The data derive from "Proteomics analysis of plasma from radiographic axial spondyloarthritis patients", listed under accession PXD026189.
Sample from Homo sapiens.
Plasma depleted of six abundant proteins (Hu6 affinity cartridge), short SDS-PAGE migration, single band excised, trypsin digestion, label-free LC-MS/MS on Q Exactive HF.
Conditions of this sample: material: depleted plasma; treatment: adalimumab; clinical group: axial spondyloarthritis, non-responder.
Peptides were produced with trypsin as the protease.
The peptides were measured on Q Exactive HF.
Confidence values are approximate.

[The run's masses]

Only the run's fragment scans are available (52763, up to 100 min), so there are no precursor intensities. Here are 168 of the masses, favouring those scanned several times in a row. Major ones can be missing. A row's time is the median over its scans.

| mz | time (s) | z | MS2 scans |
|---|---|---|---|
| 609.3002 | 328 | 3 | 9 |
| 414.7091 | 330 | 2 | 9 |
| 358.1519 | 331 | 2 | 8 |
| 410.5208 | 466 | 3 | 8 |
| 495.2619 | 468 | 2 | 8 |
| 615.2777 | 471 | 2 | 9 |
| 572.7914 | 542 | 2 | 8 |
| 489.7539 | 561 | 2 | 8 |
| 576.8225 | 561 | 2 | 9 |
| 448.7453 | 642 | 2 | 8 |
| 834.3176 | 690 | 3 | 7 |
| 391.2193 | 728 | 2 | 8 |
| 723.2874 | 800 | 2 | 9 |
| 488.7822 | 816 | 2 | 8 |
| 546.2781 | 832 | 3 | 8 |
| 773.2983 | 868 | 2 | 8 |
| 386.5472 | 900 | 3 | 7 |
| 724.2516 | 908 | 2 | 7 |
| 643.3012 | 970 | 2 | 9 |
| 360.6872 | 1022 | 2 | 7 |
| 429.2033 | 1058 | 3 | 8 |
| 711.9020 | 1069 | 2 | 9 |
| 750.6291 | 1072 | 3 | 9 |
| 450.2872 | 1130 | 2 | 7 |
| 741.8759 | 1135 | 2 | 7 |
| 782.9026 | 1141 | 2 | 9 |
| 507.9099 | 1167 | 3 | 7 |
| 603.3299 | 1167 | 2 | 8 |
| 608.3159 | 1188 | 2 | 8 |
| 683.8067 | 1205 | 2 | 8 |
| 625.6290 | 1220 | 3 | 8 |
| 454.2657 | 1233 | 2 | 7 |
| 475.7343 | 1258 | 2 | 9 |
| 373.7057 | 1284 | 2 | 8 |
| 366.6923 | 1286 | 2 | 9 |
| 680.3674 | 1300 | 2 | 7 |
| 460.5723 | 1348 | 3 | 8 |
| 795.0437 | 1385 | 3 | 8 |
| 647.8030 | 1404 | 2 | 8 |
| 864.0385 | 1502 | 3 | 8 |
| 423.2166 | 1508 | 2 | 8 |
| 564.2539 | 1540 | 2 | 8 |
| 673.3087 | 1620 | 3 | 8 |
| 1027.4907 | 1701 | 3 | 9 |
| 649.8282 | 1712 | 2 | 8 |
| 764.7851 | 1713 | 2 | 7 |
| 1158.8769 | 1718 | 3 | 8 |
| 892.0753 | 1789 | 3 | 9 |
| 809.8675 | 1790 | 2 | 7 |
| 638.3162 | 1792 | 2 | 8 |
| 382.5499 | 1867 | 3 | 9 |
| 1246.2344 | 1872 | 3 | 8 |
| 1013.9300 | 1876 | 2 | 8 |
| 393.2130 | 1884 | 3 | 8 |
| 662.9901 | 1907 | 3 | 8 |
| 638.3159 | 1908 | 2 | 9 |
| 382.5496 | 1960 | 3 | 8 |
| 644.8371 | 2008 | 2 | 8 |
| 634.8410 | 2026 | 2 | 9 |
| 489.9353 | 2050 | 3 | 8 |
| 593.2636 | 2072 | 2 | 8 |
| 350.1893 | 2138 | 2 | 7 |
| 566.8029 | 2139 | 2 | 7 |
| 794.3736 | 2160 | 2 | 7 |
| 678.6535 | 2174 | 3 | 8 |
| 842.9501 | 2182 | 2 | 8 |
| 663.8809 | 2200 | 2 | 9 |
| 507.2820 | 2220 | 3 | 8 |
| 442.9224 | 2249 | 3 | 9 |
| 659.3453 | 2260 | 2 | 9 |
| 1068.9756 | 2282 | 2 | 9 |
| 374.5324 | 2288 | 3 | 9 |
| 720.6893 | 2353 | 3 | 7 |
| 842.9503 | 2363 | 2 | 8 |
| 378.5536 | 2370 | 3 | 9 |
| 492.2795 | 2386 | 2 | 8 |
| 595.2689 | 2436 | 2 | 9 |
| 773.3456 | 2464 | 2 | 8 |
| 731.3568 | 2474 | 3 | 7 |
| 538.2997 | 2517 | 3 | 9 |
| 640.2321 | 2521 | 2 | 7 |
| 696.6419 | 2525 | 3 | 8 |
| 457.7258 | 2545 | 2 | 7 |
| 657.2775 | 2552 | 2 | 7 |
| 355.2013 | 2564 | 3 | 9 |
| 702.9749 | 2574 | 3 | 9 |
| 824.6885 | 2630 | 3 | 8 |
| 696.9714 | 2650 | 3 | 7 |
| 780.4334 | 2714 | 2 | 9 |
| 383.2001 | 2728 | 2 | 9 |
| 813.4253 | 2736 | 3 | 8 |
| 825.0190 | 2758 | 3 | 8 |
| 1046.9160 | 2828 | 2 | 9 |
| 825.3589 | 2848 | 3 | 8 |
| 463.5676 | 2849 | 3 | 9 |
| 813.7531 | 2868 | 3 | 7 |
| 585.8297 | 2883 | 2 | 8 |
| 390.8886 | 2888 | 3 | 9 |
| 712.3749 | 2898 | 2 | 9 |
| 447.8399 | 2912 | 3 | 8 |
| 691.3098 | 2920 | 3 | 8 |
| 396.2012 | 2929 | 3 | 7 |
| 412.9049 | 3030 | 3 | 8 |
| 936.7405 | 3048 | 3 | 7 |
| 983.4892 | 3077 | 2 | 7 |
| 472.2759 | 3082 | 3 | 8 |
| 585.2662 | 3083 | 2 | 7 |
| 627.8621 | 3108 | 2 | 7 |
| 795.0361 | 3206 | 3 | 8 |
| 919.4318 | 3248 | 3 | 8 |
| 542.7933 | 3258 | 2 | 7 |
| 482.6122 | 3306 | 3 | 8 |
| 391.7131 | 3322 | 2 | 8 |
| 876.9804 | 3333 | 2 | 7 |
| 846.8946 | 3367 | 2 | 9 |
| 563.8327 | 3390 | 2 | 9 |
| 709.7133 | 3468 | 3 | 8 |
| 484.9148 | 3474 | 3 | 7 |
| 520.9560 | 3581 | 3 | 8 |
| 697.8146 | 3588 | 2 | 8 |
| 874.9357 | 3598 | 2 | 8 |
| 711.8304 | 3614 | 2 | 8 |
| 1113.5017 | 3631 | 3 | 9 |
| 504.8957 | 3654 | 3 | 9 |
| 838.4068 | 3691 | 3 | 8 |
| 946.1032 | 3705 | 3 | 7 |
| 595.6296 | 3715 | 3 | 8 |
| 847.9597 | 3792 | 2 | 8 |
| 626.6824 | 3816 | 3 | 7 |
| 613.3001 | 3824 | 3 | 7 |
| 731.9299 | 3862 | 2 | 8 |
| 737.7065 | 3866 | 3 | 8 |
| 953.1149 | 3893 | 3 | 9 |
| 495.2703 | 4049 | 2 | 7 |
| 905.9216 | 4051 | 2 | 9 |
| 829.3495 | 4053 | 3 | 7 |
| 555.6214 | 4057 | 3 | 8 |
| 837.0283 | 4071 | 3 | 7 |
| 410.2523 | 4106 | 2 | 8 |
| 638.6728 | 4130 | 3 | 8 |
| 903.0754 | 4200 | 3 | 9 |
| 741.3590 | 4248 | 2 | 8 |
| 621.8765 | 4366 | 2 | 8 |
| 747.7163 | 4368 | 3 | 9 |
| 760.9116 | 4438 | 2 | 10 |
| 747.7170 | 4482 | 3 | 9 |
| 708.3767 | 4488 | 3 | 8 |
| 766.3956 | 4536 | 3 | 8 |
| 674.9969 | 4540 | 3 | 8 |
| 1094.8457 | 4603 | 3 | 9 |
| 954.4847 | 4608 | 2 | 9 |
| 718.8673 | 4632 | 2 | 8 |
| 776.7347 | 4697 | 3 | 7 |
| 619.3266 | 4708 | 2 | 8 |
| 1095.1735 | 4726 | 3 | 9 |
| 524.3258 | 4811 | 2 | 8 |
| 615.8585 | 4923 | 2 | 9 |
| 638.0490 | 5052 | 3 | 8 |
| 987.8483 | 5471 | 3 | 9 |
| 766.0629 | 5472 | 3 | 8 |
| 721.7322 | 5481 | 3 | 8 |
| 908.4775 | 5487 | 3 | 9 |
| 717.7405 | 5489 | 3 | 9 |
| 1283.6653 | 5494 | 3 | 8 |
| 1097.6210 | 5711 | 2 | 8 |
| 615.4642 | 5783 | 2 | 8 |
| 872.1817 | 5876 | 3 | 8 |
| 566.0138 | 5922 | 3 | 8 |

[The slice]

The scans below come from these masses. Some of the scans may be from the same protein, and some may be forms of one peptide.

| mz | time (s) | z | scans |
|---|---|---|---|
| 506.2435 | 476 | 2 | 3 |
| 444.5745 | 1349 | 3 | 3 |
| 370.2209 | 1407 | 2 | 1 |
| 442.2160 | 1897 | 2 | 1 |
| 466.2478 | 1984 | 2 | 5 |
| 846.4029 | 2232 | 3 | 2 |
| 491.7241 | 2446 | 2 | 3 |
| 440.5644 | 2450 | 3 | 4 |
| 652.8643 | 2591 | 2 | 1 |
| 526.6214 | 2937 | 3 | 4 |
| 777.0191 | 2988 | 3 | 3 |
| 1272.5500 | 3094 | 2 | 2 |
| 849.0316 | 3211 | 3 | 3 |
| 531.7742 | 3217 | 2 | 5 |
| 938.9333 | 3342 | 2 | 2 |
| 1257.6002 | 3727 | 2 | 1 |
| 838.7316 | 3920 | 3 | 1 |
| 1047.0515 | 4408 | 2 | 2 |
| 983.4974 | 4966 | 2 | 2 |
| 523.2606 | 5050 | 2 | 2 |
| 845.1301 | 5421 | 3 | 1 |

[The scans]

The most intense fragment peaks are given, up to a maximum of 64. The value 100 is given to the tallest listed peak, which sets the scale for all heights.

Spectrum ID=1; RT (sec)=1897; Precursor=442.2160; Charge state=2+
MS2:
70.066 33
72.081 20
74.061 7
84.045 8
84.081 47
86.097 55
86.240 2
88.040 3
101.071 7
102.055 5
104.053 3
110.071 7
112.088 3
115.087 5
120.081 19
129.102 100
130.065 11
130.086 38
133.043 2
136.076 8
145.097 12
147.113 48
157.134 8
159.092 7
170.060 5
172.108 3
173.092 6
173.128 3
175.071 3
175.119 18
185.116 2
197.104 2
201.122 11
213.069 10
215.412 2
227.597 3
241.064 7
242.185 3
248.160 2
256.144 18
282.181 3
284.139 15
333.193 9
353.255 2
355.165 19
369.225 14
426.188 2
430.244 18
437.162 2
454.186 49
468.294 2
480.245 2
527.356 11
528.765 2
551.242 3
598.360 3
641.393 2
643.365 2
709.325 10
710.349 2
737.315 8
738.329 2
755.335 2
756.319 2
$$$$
Peak identities: none made
Candidate peptides: not identified

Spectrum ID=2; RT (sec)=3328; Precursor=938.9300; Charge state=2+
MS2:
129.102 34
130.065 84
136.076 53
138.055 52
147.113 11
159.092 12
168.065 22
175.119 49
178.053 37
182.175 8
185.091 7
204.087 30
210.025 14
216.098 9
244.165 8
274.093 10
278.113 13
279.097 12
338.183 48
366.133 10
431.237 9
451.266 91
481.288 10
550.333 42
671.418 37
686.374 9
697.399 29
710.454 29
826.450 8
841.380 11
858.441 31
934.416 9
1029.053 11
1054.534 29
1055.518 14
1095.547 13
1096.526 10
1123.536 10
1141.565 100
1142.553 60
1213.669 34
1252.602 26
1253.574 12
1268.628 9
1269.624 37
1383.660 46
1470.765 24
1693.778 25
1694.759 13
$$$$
Peak identities: 175.119 is y1 +R, 338.183 is y2 +Y, 451.266 is y3 +L, 550.333 is y4 +V, 697.399 is y5 +F, 826.450 is y6 +Q(deam), 1054.534 is y8 +NN, 1141.565 is y9 +S, 1269.624 is y10 +Q, 1383.660 is y11 +N, 279.097 is b2 +YN(deam), 366.133 is b3 +S, 1252.602 is y10-17, 216.098 is internal SQ, 136.076 is immonium Y
Candidate peptides:
* YN(deam)SQNQSNNQ(deam)FVLYR, 0.70
* YNSQ(deam)NQSNNQ(deam)FVLYR, 0.10
* YNSQNQSNNQ(deam)FVLYR as its M+1 isotope, 0.05
From: Kininogen-1 (KNG1, P01042)

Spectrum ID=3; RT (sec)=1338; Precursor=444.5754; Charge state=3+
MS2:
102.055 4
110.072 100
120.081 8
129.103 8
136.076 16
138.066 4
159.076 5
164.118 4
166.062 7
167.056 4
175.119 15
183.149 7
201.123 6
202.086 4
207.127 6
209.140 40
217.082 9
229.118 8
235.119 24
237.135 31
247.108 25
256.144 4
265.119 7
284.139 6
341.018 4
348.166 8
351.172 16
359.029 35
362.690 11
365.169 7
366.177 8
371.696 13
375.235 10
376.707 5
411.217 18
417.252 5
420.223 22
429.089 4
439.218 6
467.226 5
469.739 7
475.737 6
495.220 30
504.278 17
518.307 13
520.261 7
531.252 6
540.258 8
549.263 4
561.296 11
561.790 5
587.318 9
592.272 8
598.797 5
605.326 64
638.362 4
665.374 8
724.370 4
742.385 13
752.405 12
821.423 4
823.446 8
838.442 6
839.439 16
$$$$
Peak identities: 638.362 is y5, 838.442 is y7 +EA, 561.296 is y9^2 +PW, 129.103 is y1-18, 821.423 is y7-17, 411.217 is y7-17^2, 183.149 is a2, 102.055 is immonium E, 110.072 is immonium H
Candidate peptides:
* IPPWEAPKEHK, 0.25
From: Coagulation factor XII (F12, P00748), if the peptide is right

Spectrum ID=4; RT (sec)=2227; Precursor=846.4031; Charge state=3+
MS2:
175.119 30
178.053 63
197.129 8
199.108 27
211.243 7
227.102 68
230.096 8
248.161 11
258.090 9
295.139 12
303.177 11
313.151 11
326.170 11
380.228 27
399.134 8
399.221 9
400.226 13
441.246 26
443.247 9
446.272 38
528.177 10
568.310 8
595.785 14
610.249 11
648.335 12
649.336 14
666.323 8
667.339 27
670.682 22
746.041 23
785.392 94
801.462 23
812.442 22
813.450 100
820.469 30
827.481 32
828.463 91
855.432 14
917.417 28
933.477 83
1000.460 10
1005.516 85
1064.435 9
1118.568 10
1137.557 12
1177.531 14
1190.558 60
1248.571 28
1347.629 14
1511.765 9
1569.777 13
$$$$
Peak identities: 175.119 is y1 +R, 303.177 is y2 +Q, 666.323 is y5 +AYE, 933.477 is y8 +PGL, 1190.558 is y10 +PC(cam), 595.785 is y10^2, 1569.777 is y14, 785.392 is y14^2, 1005.516 is y18^2, 1118.568 is y20^2 +PE, 746.041 is y20^3, 399.134 is b4, 528.177 is b5 +E, 1347.629 is b13, 295.139 is internal PSQ-18, 313.151 is internal PSQ, 380.228 is internal KPPG, 441.246 is internal PSQK, 667.339 is internal PEPSQK
Candidate peptides:
* C(pyrocam)SAPEPSQKPPGKPC(cam)PGLAYEQR, 0.40
From: Properdin (CFP, P27918), if the peptide is right

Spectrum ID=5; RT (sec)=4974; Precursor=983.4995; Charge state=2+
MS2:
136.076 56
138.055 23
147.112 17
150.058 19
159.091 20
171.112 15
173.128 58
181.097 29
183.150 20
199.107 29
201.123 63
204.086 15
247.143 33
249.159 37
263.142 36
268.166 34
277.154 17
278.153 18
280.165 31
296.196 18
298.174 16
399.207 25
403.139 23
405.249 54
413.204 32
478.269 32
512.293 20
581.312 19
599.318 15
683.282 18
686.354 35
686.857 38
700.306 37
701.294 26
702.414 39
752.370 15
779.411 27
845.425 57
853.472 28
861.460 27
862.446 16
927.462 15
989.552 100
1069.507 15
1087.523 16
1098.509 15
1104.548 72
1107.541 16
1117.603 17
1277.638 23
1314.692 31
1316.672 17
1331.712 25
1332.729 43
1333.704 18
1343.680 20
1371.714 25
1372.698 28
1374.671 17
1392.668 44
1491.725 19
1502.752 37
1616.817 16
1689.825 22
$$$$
Peak identities: 147.112 is y1 +K, 278.153 is y2 +M, 478.269 is y4 +SL, 779.411 is y7 +GMI, 989.552 is y9 +PL, 1117.603 is y10 +Q, 1277.638 is y11 +C(cam), 1392.668 is y12 +N(deam), 1491.725 is y13 +V, 1689.825 is y15 +PT, 845.425 is y15^2, 277.154 is b2 +IY, 1374.671 is y12-18, 249.159 is a2, 268.166 is internal PLG, 280.165 is internal PTV-18, 298.174 is internal PTV, 399.207 is internal PLGM, 413.204 is internal PTVN(deam), 599.318 is internal PLGMIS, 701.294 is internal PTVN(deam)C(cam)Q, 136.076 is immonium Y
Candidate peptides:
* IYPTVN(deam)C(cam)QPLGMISLMK, 0.99
From: Kininogen-1 (KNG1, P01042)

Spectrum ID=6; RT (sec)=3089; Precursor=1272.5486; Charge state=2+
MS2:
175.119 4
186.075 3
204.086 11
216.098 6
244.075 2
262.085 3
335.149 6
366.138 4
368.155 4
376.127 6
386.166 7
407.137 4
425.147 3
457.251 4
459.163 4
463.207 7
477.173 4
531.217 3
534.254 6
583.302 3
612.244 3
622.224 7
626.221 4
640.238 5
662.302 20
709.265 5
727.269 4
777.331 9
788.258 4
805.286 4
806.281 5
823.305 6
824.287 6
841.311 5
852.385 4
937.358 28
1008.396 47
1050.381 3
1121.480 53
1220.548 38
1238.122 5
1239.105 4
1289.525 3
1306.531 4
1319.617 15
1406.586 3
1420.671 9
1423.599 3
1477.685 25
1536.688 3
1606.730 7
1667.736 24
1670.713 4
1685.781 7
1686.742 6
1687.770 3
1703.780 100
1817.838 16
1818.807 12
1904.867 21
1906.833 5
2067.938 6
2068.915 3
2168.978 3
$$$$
Peak identities: 175.119 is y1 +R, 335.149 is y2 +C(cam), 463.207 is y3 +Q, 662.302 is y5 +QA, 777.331 is y6 +D, 937.358 is y7 +C(cam), 1008.396 is y8 +A, 1121.480 is y9 +L, 1220.548 is y10 +V, 1319.617 is y11 +V, 1420.671 is y12 +T, 1477.685 is y13 +G, 1606.730 is y14 +E, 1703.780 is y15 +P, 852.385 is y15^2, 1817.838 is y16 +N, 1904.867 is y17 +S, 2067.938 is y18 +Y, 2168.978 is y19 +T, 216.098 is b2 +SQ, 376.127 is b3 +C(cam), 477.173 is b4 +T, 640.238 is b5 +Y, 727.269 is b6 +S, 841.311 is b7 +N, 1423.599 is b13, 1536.688 is b14 +L, 1685.781 is y15-18, 1686.742 is y15-17, 459.163 is b4-18, 622.224 is b5-18, 709.265 is b6-18, 823.305 is b7-18, 824.287 is b7-17, 1050.381 is b9-17, 1306.531 is b12-18, 1406.586 is b13-17, 612.244 is a5, 244.075 is internal C(cam)T-18, 262.085 is internal C(cam)T, 407.137 is internal C(cam)TY-18, 425.147 is internal C(cam)TY
Candidate peptides:
* SQC(cam)TYSNPEGTVVLAC(cam)DQAQC(cam)R, 0.99
From: Carboxypeptidase N subunit 2 (CPN2, P22792)

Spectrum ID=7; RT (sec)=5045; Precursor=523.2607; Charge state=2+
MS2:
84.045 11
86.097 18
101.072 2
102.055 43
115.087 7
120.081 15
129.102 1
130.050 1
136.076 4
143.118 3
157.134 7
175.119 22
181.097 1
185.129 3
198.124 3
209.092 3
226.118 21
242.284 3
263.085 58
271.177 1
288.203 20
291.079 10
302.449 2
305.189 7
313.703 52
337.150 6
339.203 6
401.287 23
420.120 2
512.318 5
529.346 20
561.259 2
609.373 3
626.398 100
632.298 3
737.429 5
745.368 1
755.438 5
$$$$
Peak identities: 175.119 is y1 +R, 288.203 is y2 +L, 401.287 is y3 +L, 529.346 is y4 +Q, 626.398 is y5 +P, 313.703 is y5^2, 755.438 is y6 +E, 291.079 is b2 +C(pyrocam)F, 420.120 is b3 +E, 271.177 is y2-17, 512.318 is y4-17, 609.373 is y5-17, 305.189 is y5-17^2, 737.429 is y6-18, 263.085 is a2, 198.124 is internal PQ-28, 226.118 is internal PQ, 339.203 is internal PQL, 84.045 is immonium E-18, 86.097 is immonium L/I, 101.072 is immonium Q, 102.055 is immonium E, 120.081 is immonium F
Candidate peptides:
* C(pyrocam)FEPQLLR, 0.75
From: Coagulation factor XII (F12, P00748), if the peptide is right

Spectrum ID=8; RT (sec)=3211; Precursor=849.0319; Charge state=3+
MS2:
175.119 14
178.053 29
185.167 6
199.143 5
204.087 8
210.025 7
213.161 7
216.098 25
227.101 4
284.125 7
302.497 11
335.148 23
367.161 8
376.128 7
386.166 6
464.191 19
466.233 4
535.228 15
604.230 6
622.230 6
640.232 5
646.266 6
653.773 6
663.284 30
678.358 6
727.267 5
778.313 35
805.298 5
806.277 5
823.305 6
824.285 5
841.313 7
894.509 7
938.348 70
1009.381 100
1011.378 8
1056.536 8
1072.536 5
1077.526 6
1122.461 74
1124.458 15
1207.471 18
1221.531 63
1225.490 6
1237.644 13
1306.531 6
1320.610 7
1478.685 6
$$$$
Compared with scan 6, the neutral mass is about 0.99 Da heavier. Shared peaks include that scan's b2, b3, b5, b6, b7, y1 and y2. Moved by the same mass: that scan's y3 to 464.191, y5 to 663.284, y6 to 778.313, y7 to 938.348, y8 to 1009.381.
Peak identities: 175.119 is y1 +R, 335.148 is y2 +C(cam), 464.191 is y3 +Q(deam), 535.228 is y4 +A, 663.284 is y5 +Q, 778.313 is y6 +D, 938.348 is y7 +C(cam), 1009.381 is y8 +A, 1122.461 is y9 +L, 1221.531 is y10 +V, 1320.610 is y11 +V, 1478.685 is y13 +GT, 216.098 is b2 +SQ, 376.128 is b3 +C(cam), 640.232 is b5 +TY, 727.267 is b6 +S, 841.313 is b7 +N, 1225.490 is b11, 646.266 is y5-17, 622.230 is b5-18, 823.305 is b7-18, 824.285 is b7-17, 1207.471 is b11-18, 1306.531 is b12-18, 199.143 is internal VV, 213.161 is internal VL, 227.101 is internal PE, 284.125 is internal PEG
Candidate peptides:
* SQC(cam)TYSNPEGTVVLAC(cam)DQAQ(deam)C(cam)R, 0.99
From: Carboxypeptidase N subunit 2 (CPN2, P22792)

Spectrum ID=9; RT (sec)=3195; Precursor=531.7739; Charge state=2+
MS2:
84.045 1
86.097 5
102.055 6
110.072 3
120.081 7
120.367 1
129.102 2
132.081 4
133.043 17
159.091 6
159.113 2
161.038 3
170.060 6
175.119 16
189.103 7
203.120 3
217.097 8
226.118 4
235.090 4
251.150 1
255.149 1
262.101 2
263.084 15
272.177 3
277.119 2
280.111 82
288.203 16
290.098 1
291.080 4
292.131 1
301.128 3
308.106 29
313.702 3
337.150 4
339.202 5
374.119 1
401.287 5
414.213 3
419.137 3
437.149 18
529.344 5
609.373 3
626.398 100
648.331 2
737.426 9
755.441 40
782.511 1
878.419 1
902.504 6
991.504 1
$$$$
Peak identities: 175.119 is y1 +R, 288.203 is y2 +L, 401.287 is y3 +L, 529.344 is y4 +Q, 626.398 is y5 +P, 313.702 is y5^2, 755.441 is y6 +E, 902.504 is y7 +F, 308.106 is b2 +C(cam)F, 437.149 is b3 +E, 609.373 is y5-17, 737.426 is y6-18, 290.098 is b2-18, 419.137 is b3-18, 133.043 is a1, 280.111 is a2, 226.118 is internal PQ, 277.119 is internal FE, 339.202 is internal PQL, 84.045 is immonium E-18, 86.097 is immonium L/I, 102.055 is immonium E, 120.081 is immonium F
Candidate peptides:
* C(cam)FEPQLLR, 0.99
From: Coagulation factor XII (F12, P00748)

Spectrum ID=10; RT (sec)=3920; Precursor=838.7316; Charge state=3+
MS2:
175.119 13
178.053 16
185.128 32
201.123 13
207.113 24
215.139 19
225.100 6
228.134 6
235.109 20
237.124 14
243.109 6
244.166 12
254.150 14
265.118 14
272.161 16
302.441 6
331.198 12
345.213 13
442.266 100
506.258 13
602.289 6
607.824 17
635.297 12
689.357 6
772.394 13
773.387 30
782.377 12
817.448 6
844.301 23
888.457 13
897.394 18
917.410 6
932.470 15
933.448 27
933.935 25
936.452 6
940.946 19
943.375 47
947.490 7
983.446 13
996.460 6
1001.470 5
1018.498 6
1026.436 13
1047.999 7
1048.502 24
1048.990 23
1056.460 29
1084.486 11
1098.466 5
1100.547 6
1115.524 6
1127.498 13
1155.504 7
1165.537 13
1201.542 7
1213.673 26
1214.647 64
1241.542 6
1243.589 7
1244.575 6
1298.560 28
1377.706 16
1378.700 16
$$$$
Peak identities: 345.213 is y3 +PTK, 442.266 is y4 +P, 817.448 is y7 +FVQ(deam), 932.470 is y8 +D, 1214.647 is y11 +PGK, 607.824 is y11^2, 1377.706 is y12 +Y, 689.357 is y12^2, 940.946 is y16^2, 1165.537 is y20^2, 185.128 is b2 +IA, 272.161 is b3 +S, 506.258 is b5 +FS, 996.460 is y17-17^2, 254.150 is b3-18, 244.166 is a3, 1378.700 is y12 13C
Candidate peptides:
* IASFSQN(deam)C(cam)DIYPGKDFVQ(deam)PPTK, 0.75
* IASFSQ(deam)NC(cam)DIYPGKDFVQ(deam)PPTK, 0.15
The peaks do not settle the modification site.
From: Kininogen-1 (KNG1, P01042)

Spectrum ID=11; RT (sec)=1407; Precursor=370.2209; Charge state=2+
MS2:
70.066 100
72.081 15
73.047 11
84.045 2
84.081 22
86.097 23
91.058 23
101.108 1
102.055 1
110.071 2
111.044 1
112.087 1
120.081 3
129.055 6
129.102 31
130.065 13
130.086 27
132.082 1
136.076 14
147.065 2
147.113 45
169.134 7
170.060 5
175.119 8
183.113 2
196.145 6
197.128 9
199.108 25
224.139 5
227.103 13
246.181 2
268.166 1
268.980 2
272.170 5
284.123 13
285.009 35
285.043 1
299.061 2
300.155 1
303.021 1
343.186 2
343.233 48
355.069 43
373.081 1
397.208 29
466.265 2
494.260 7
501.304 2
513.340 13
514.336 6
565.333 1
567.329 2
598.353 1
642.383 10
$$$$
Peak identities: none made
Candidate peptides: unidentified

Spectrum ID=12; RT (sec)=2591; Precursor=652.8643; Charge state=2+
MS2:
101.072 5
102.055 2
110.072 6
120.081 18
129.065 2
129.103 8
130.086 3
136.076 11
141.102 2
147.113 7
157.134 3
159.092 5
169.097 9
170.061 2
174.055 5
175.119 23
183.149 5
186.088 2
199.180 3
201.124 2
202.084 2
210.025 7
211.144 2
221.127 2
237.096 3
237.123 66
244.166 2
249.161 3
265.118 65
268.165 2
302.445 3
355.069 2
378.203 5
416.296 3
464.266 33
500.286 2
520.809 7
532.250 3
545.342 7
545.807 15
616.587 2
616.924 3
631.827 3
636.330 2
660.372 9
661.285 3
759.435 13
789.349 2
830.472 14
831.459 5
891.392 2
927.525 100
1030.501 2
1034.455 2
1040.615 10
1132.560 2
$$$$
Peak identities: 175.119 is y1 +R, 416.296 is y3 +KL, 545.342 is y4 +E, 660.372 is y5 +D, 759.435 is y6 +V, 830.472 is y7 +A, 927.525 is y8 +P, 464.266 is y8^2, 1040.615 is y9 +L, 520.809 is y9^2, 265.118 is b2 +TY, 378.203 is b3 +L, 237.123 is a2, 141.102 is internal PA-28, 169.097 is internal PA, 183.149 is internal LP-28, 211.144 is internal LP, 268.165 is internal PAV, 102.055 is immonium E, 136.076 is immonium Y
Candidate peptides:
* TYLPAVDEKLR, 0.99
From: Apolipoprotein C-II (APOC2, P02655)

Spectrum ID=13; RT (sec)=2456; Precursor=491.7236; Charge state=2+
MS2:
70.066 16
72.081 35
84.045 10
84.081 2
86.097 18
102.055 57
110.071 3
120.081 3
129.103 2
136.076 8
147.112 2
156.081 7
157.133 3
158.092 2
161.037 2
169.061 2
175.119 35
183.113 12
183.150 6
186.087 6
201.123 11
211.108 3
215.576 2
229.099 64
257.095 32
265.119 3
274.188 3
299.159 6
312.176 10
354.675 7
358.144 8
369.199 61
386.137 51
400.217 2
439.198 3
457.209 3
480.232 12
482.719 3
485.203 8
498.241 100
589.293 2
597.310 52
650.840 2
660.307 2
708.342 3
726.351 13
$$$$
Peak identities: 175.119 is y1 +R, 312.176 is y2 +H, 369.199 is y3 +G, 498.241 is y4 +E, 597.310 is y5 +V, 299.159 is y5^2, 726.351 is y6 +E, 257.095 is b2 +C(pyrocam)L, 386.137 is b3 +E, 485.203 is b4 +V, 158.092 is y1-17, 480.232 is y4-18, 708.342 is y6-18, 354.675 is y6-18^2, 229.099 is a2, 358.144 is a3, 457.209 is a4, 482.719 is precursor-18^2, 72.081 is immonium V, 84.045 is immonium E-18, 86.097 is immonium L/I, 102.055 is immonium E, 110.071 is immonium H
Candidate peptides:
* C(pyrocam)LEVEGHR, 0.75
From: Coagulation factor XII (F12, P00748), if the peptide is right

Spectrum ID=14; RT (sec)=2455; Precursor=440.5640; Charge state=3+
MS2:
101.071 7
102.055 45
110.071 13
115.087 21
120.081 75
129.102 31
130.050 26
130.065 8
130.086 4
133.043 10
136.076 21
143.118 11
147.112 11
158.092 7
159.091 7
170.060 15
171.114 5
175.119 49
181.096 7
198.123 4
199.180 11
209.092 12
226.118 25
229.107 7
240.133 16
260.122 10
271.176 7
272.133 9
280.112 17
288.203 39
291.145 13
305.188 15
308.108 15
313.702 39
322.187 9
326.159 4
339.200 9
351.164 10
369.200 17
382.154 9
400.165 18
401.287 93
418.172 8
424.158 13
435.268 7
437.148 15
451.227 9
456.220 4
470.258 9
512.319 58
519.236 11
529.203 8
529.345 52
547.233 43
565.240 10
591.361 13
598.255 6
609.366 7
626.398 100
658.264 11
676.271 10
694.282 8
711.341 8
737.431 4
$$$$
Relative to scan 9, this peptide measures about 257.14 Da heavier. Recurring here: scan 9's y1, y2, y3, y4, y5 and y5^2. Shifted by that mass: that scan's b2 to 565.240 (b4 here), b3 to 694.282 (b5 here).
Peak identities: 175.119 is y1 +R, 288.203 is y2 +L, 401.287 is y3 +L, 529.345 is y4 +Q, 626.398 is y5 +P, 313.702 is y5^2, 418.172 is b3 +EKC(cam), 565.240 is b4 +F, 694.282 is b5 +E, 158.092 is y1-17, 271.176 is y2-17, 512.319 is y4-17, 609.366 is y5-17, 305.188 is y5-17^2, 737.431 is y6-18, 240.133 is b2-18, 400.165 is b3-18, 547.233 is b4-18, 676.271 is b5-18, 102.055 is a1, 198.123 is internal PQ-28, 226.118 is internal PQ, 280.112 is internal C(cam)F-28, 308.108 is internal C(cam)F, 339.200 is internal PQL, 437.148 is internal C(cam)FE, 101.071 is immonium Q, 120.081 is immonium F, 133.043 is immonium C(cam)
Candidate peptides:
* EKC(cam)FEPQLLR, 0.99
From: Coagulation factor XII (F12, P00748)

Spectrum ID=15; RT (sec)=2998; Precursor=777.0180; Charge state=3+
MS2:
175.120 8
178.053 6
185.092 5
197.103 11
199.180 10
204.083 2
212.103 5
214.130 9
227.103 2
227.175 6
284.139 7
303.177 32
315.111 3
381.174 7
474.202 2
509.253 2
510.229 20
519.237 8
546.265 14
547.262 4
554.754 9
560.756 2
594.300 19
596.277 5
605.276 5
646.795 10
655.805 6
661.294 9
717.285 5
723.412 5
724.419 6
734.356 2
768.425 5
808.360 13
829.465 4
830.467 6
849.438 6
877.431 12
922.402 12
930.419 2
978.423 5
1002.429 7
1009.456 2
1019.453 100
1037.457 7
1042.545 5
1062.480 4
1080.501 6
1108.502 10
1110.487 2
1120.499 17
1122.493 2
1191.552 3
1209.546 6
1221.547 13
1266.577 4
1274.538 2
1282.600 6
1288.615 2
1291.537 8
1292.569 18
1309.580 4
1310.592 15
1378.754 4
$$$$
Peak identities: 175.120 is y1 +R, 303.177 is y2 +Q, 546.265 is y4 +QD, 661.294 is y5 +D, 808.360 is y6 +F, 922.402 is y7 +N, 1019.453 is y8 +P, 510.229 is y8^2, 1120.499 is y9 +T, 560.756 is y9^2, 1221.547 is y10 +T, 1292.569 is y11 +A, 646.795 is y11^2, 214.130 is b2 +GR, 594.300 is b6, 877.431 is b8 +PW, 1037.457 is b9 +C(cam), 519.237 is b9^2, 1108.502 is b10 +A, 554.754 is b10^2, 1209.546 is b11 +T, 605.276 is b11^2, 1310.592 is b12 +T, 655.805 is b12^2, 1002.429 is y8-17, 197.103 is b2-17, 1191.552 is b11-18, 596.277 is b11-18^2, 849.438 is a8, 1080.501 is a10, 1282.600 is a12, 212.103 is internal PN, 227.103 is internal PQ(deam), 284.139 is internal PW, 381.174 is internal PGPQ(deam), 717.285 is internal PNFDQD
Candidate peptides:
* GRPGPQ(deam)PWC(cam)ATTPNFDQDQR, 0.90
From: Coagulation factor XII (F12, P00748)

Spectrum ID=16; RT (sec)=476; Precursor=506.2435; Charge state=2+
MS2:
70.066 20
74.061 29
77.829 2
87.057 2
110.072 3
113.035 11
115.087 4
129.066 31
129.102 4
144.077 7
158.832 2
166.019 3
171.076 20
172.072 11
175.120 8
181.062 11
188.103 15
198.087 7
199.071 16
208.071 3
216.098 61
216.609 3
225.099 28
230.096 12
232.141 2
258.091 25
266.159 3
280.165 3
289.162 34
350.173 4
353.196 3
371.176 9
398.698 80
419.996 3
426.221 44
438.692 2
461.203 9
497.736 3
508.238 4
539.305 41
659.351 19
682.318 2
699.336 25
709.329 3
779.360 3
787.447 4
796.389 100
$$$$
Peak identities: 175.120 is y1 +R, 232.141 is y2 +G, 289.162 is y3 +G, 426.221 is y4 +H, 539.305 is y5 +L, 699.336 is y6 +C(cam), 350.173 is y6^2, 796.389 is y7 +P, 398.698 is y7^2, 216.098 is b2 +TN, 779.360 is y7-17, 198.087 is b2-18, 199.071 is b2-17, 74.061 is a1, 188.103 is a2, 230.096 is internal PC(cam)-28, 258.091 is internal PC(cam), 371.176 is internal PC(cam)L, 70.066 is immonium P, 87.057 is immonium N, 110.072 is immonium H
Candidate peptides:
* TNPC(cam)LHGGR, 0.99
From: Coagulation factor XII (F12, P00748)

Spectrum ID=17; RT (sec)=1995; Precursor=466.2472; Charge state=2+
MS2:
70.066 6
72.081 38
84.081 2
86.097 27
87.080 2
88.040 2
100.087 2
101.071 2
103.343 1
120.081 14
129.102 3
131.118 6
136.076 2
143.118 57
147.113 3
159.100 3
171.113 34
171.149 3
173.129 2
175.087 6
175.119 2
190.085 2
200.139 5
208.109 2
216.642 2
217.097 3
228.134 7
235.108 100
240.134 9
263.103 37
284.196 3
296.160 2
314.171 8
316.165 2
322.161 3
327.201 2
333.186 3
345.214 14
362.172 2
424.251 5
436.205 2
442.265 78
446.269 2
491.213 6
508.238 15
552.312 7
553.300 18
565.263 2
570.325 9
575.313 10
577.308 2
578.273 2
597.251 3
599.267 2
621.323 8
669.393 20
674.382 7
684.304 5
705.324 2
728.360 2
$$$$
Peak identities: 147.113 is y1 +K, 345.214 is y3 +PT, 442.265 is y4 +P, 570.325 is y5 +Q, 669.393 is y6 +V, 263.103 is b2 +DF, 362.172 is b3 +V, 129.102 is y1-18, 327.201 is y3-18, 424.251 is y4-18, 552.312 is y5-18, 553.300 is y5-17, 88.040 is a1, 235.108 is a2, 200.139 is internal VQ-28, 228.134 is internal VQ, 296.160 is internal PPT, 70.066 is immonium P, 72.081 is immonium V, 84.081 is immonium K-17, 101.071 is immonium Q, 120.081 is immonium F
Candidate peptides:
* DFVQPPTK, 0.99
From: Kininogen-1 (KNG1, P01042)

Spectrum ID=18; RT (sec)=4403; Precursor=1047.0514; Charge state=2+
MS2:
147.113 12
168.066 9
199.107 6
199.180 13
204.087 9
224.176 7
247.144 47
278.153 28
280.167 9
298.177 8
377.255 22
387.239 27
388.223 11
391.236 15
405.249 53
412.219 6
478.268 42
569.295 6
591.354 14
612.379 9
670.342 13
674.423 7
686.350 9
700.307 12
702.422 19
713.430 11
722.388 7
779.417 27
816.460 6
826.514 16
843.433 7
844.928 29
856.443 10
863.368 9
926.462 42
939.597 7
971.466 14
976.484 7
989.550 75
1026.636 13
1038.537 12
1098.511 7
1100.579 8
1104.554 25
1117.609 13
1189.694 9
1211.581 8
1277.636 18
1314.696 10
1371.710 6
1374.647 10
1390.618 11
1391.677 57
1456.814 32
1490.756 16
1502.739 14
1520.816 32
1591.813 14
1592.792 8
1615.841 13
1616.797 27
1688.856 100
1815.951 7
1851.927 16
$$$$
Relative to scan 5, this peptide measures about 127.10 Da heavier. The peaks in common include that scan's y1, y2, y4, y7, y9, y10 and y11.
Peak identities: 147.113 is y1 +K, 278.153 is y2 +M, 391.236 is y3 +L, 478.268 is y4 +S, 591.354 is y5 +I, 722.388 is y6 +M, 779.417 is y7 +G, 989.550 is y9 +PL, 1117.609 is y10 +Q, 1277.636 is y11 +C(cam), 1391.677 is y12 +N, 1490.756 is y13 +V, 1591.813 is y14 +T, 1688.856 is y15 +P, 844.928 is y15^2, 1851.927 is y16 +Y, 926.462 is y16^2, 405.249 is b3 +KIY, 702.422 is b6 +PTV, 816.460 is b7 +N, 976.484 is b8 +C(cam), 1104.554 is b9 +Q, 1314.696 is b11 +PL, 1371.710 is b12 +G, 686.350 is b12^2, 1502.739 is b13 +M, 1615.841 is b14 +I, 1815.951 is b16 +SL, 1100.579 is y10-17, 1374.647 is y12-17, 224.176 is b2-18, 387.239 is b3-18, 388.223 is b3-17, 843.433 is b15-17^2, 377.255 is a3, 674.423 is a6, 1038.537 is precursor-17^2, 199.107 is internal PT, 280.167 is internal PTV-18, 298.177 is internal PTV, 412.219 is internal PTVN, 700.307 is internal PTVNC(cam)Q
Candidate peptides:
* KIYPTVNC(cam)QPLGMISLMK, 0.99
From: Kininogen-1 (KNG1, P01042)

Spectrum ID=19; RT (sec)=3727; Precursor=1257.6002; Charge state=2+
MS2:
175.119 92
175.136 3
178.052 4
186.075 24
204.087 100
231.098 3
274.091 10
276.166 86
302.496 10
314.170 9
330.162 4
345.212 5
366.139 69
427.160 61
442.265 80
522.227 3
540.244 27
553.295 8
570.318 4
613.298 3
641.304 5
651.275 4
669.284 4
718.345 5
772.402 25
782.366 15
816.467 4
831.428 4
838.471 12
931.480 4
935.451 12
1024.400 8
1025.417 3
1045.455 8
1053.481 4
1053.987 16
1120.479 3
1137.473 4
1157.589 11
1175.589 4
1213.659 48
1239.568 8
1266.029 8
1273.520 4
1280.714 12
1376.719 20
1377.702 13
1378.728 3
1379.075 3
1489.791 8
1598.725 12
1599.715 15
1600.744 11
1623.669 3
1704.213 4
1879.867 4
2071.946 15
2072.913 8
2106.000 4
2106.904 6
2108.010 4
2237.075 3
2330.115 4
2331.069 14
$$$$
Peak identities: 345.212 is y3 +PTK, 442.265 is y4 +P, 570.318 is y5 +Q, 816.467 is y7 +FV, 931.480 is y8 +D, 1213.659 is y11 +PGK, 1376.719 is y12 +Y, 1489.791 is y13 +I, 1879.867 is y16 +N(deam)C(cam)D, 1024.400 is b9, 1137.473 is b10 +I, 2071.946 is b18, 553.295 is y5-17, 1120.479 is b10-17
Candidate peptides:
* IASFSQN(deam)C(cam)DIYPGKDFVQPPTK as its M+1 isotope, 0.80
* IASFSQ(deam)NC(cam)DIYPGKDFVQPPTK as its M+1 isotope, 0.10
From: Kininogen-1 (KNG1, P01042)

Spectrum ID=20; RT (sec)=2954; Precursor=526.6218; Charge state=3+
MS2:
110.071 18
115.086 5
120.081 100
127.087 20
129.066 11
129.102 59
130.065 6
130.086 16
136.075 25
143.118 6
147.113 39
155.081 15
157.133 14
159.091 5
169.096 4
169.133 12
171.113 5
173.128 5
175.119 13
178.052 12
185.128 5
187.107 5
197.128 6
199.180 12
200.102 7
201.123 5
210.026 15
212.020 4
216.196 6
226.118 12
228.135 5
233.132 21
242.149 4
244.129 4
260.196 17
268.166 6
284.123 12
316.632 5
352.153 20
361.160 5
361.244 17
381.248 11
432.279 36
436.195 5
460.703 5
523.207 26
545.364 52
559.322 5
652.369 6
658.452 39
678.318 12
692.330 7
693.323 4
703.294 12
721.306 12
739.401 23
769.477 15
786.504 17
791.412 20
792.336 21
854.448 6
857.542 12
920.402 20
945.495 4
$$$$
Peak identities: 147.113 is y1 +K, 260.196 is y2 +L, 361.244 is y3 +T, 432.279 is y4 +A, 545.364 is y5 +I, 658.452 is y6 +L, 786.504 is y7 +Q, 857.542 is y8 +A, 129.066 is b2 +AG, 226.118 is b3 +P, 523.207 is b5 +HC(cam), 721.306 is b7 +PT, 361.160 is b7^2, 792.336 is b8 +A, 920.402 is b9 +Q, 460.703 is b9^2, 129.102 is y1-18, 130.086 is y1-17, 769.477 is y7-17, 703.294 is b7-18, 352.153 is b7-18^2, 127.087 is internal GP-28, 155.081 is internal GP, 157.133 is internal IA-28, 185.128 is internal IA, 200.102 is internal AQ, 242.149 is internal QL, 110.071 is immonium H
Candidate peptides:
* AGPHC(cam)PTAQLIATLK, 0.99
From: Platelet factor 4 (PF4, P02776) (or a close relative)

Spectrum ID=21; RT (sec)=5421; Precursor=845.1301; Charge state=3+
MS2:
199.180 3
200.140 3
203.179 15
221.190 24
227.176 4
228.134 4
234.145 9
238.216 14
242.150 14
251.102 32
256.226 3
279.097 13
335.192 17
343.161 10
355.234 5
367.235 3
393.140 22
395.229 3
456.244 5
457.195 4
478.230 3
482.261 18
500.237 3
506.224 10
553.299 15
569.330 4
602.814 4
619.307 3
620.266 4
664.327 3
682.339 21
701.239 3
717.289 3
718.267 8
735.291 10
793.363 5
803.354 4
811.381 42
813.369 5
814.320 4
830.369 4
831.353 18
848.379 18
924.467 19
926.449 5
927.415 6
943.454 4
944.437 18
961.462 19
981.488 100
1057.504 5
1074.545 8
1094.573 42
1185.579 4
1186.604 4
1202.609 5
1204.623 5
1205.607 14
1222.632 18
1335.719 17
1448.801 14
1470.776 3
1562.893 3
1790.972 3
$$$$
Peak identities: none made
Candidate peptides: unknown

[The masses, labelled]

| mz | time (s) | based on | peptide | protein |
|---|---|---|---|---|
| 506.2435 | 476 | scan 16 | TNPC(cam)LHGGR | F12 |
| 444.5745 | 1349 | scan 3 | IPPWEAPKEHK (only a guess) | F12, if the peptide is right |
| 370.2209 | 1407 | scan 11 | unassigned | - |
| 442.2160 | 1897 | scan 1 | unassigned | - |
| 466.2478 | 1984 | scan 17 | DFVQPPTK | KNG1 |
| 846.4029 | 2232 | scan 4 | C(pyrocam)SAPEPSQKPPGKPC(cam)PGLAYEQR (only a guess) | CFP, if the peptide is right |
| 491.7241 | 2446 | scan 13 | C(pyrocam)LEVEGHR (uncertain) | F12, if the peptide is right |
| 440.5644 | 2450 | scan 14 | EKC(cam)FEPQLLR | F12 |
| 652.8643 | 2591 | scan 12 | TYLPAVDEKLR | APOC2 |
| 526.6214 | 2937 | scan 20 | AGPHC(cam)PTAQLIATLK | PF4 (or a close relative) |
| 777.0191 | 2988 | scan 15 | GRPGPQ(deam)PWC(cam)ATTPNFDQDQR | F12 |
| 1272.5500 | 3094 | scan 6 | SQC(cam)TYSNPEGTVVLAC(cam)DQAQC(cam)R | CPN2 |
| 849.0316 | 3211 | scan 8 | SQC(cam)TYSNPEGTVVLAC(cam)DQAQ(deam)C(cam)R | CPN2 |
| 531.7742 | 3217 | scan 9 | C(cam)FEPQLLR | F12 |
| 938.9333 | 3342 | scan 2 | YN(deam)SQNQSNNQ(deam)FVLYR (modification uncertain) | KNG1 |
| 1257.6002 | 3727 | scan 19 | IASFSQN(deam)C(cam)DIYPGKDFVQPPTK as its M+1 isotope (uncertain) | KNG1 |
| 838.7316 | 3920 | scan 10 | IASFSQN(deam)C(cam)DIYPGKDFVQ(deam)PPTK (site uncertain) | KNG1 |
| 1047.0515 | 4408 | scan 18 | KIYPTVNC(cam)QPLGMISLMK | KNG1 |
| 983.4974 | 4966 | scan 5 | IYPTVN(deam)C(cam)QPLGMISLMK | KNG1 |
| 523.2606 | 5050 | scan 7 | C(pyrocam)FEPQLLR (uncertain) | F12, if the peptide is right |
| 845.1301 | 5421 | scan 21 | unassigned | - |

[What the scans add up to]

- Scans 2, 5, 10, 17, 18 and 19: 5 peptides of Kininogen-1 (KNG1, P01042). These scans cover residues 44-58, 241-262 and 363-380 of its 644 residues.
- Scans 9, 14, 15 and 16: 4 peptides of Coagulation factor XII (F12, P00748). These scans cover residues 65-84, 133-142 and 180-188 of its 615 residues. Scans 3, 7 and 13 may belong here too.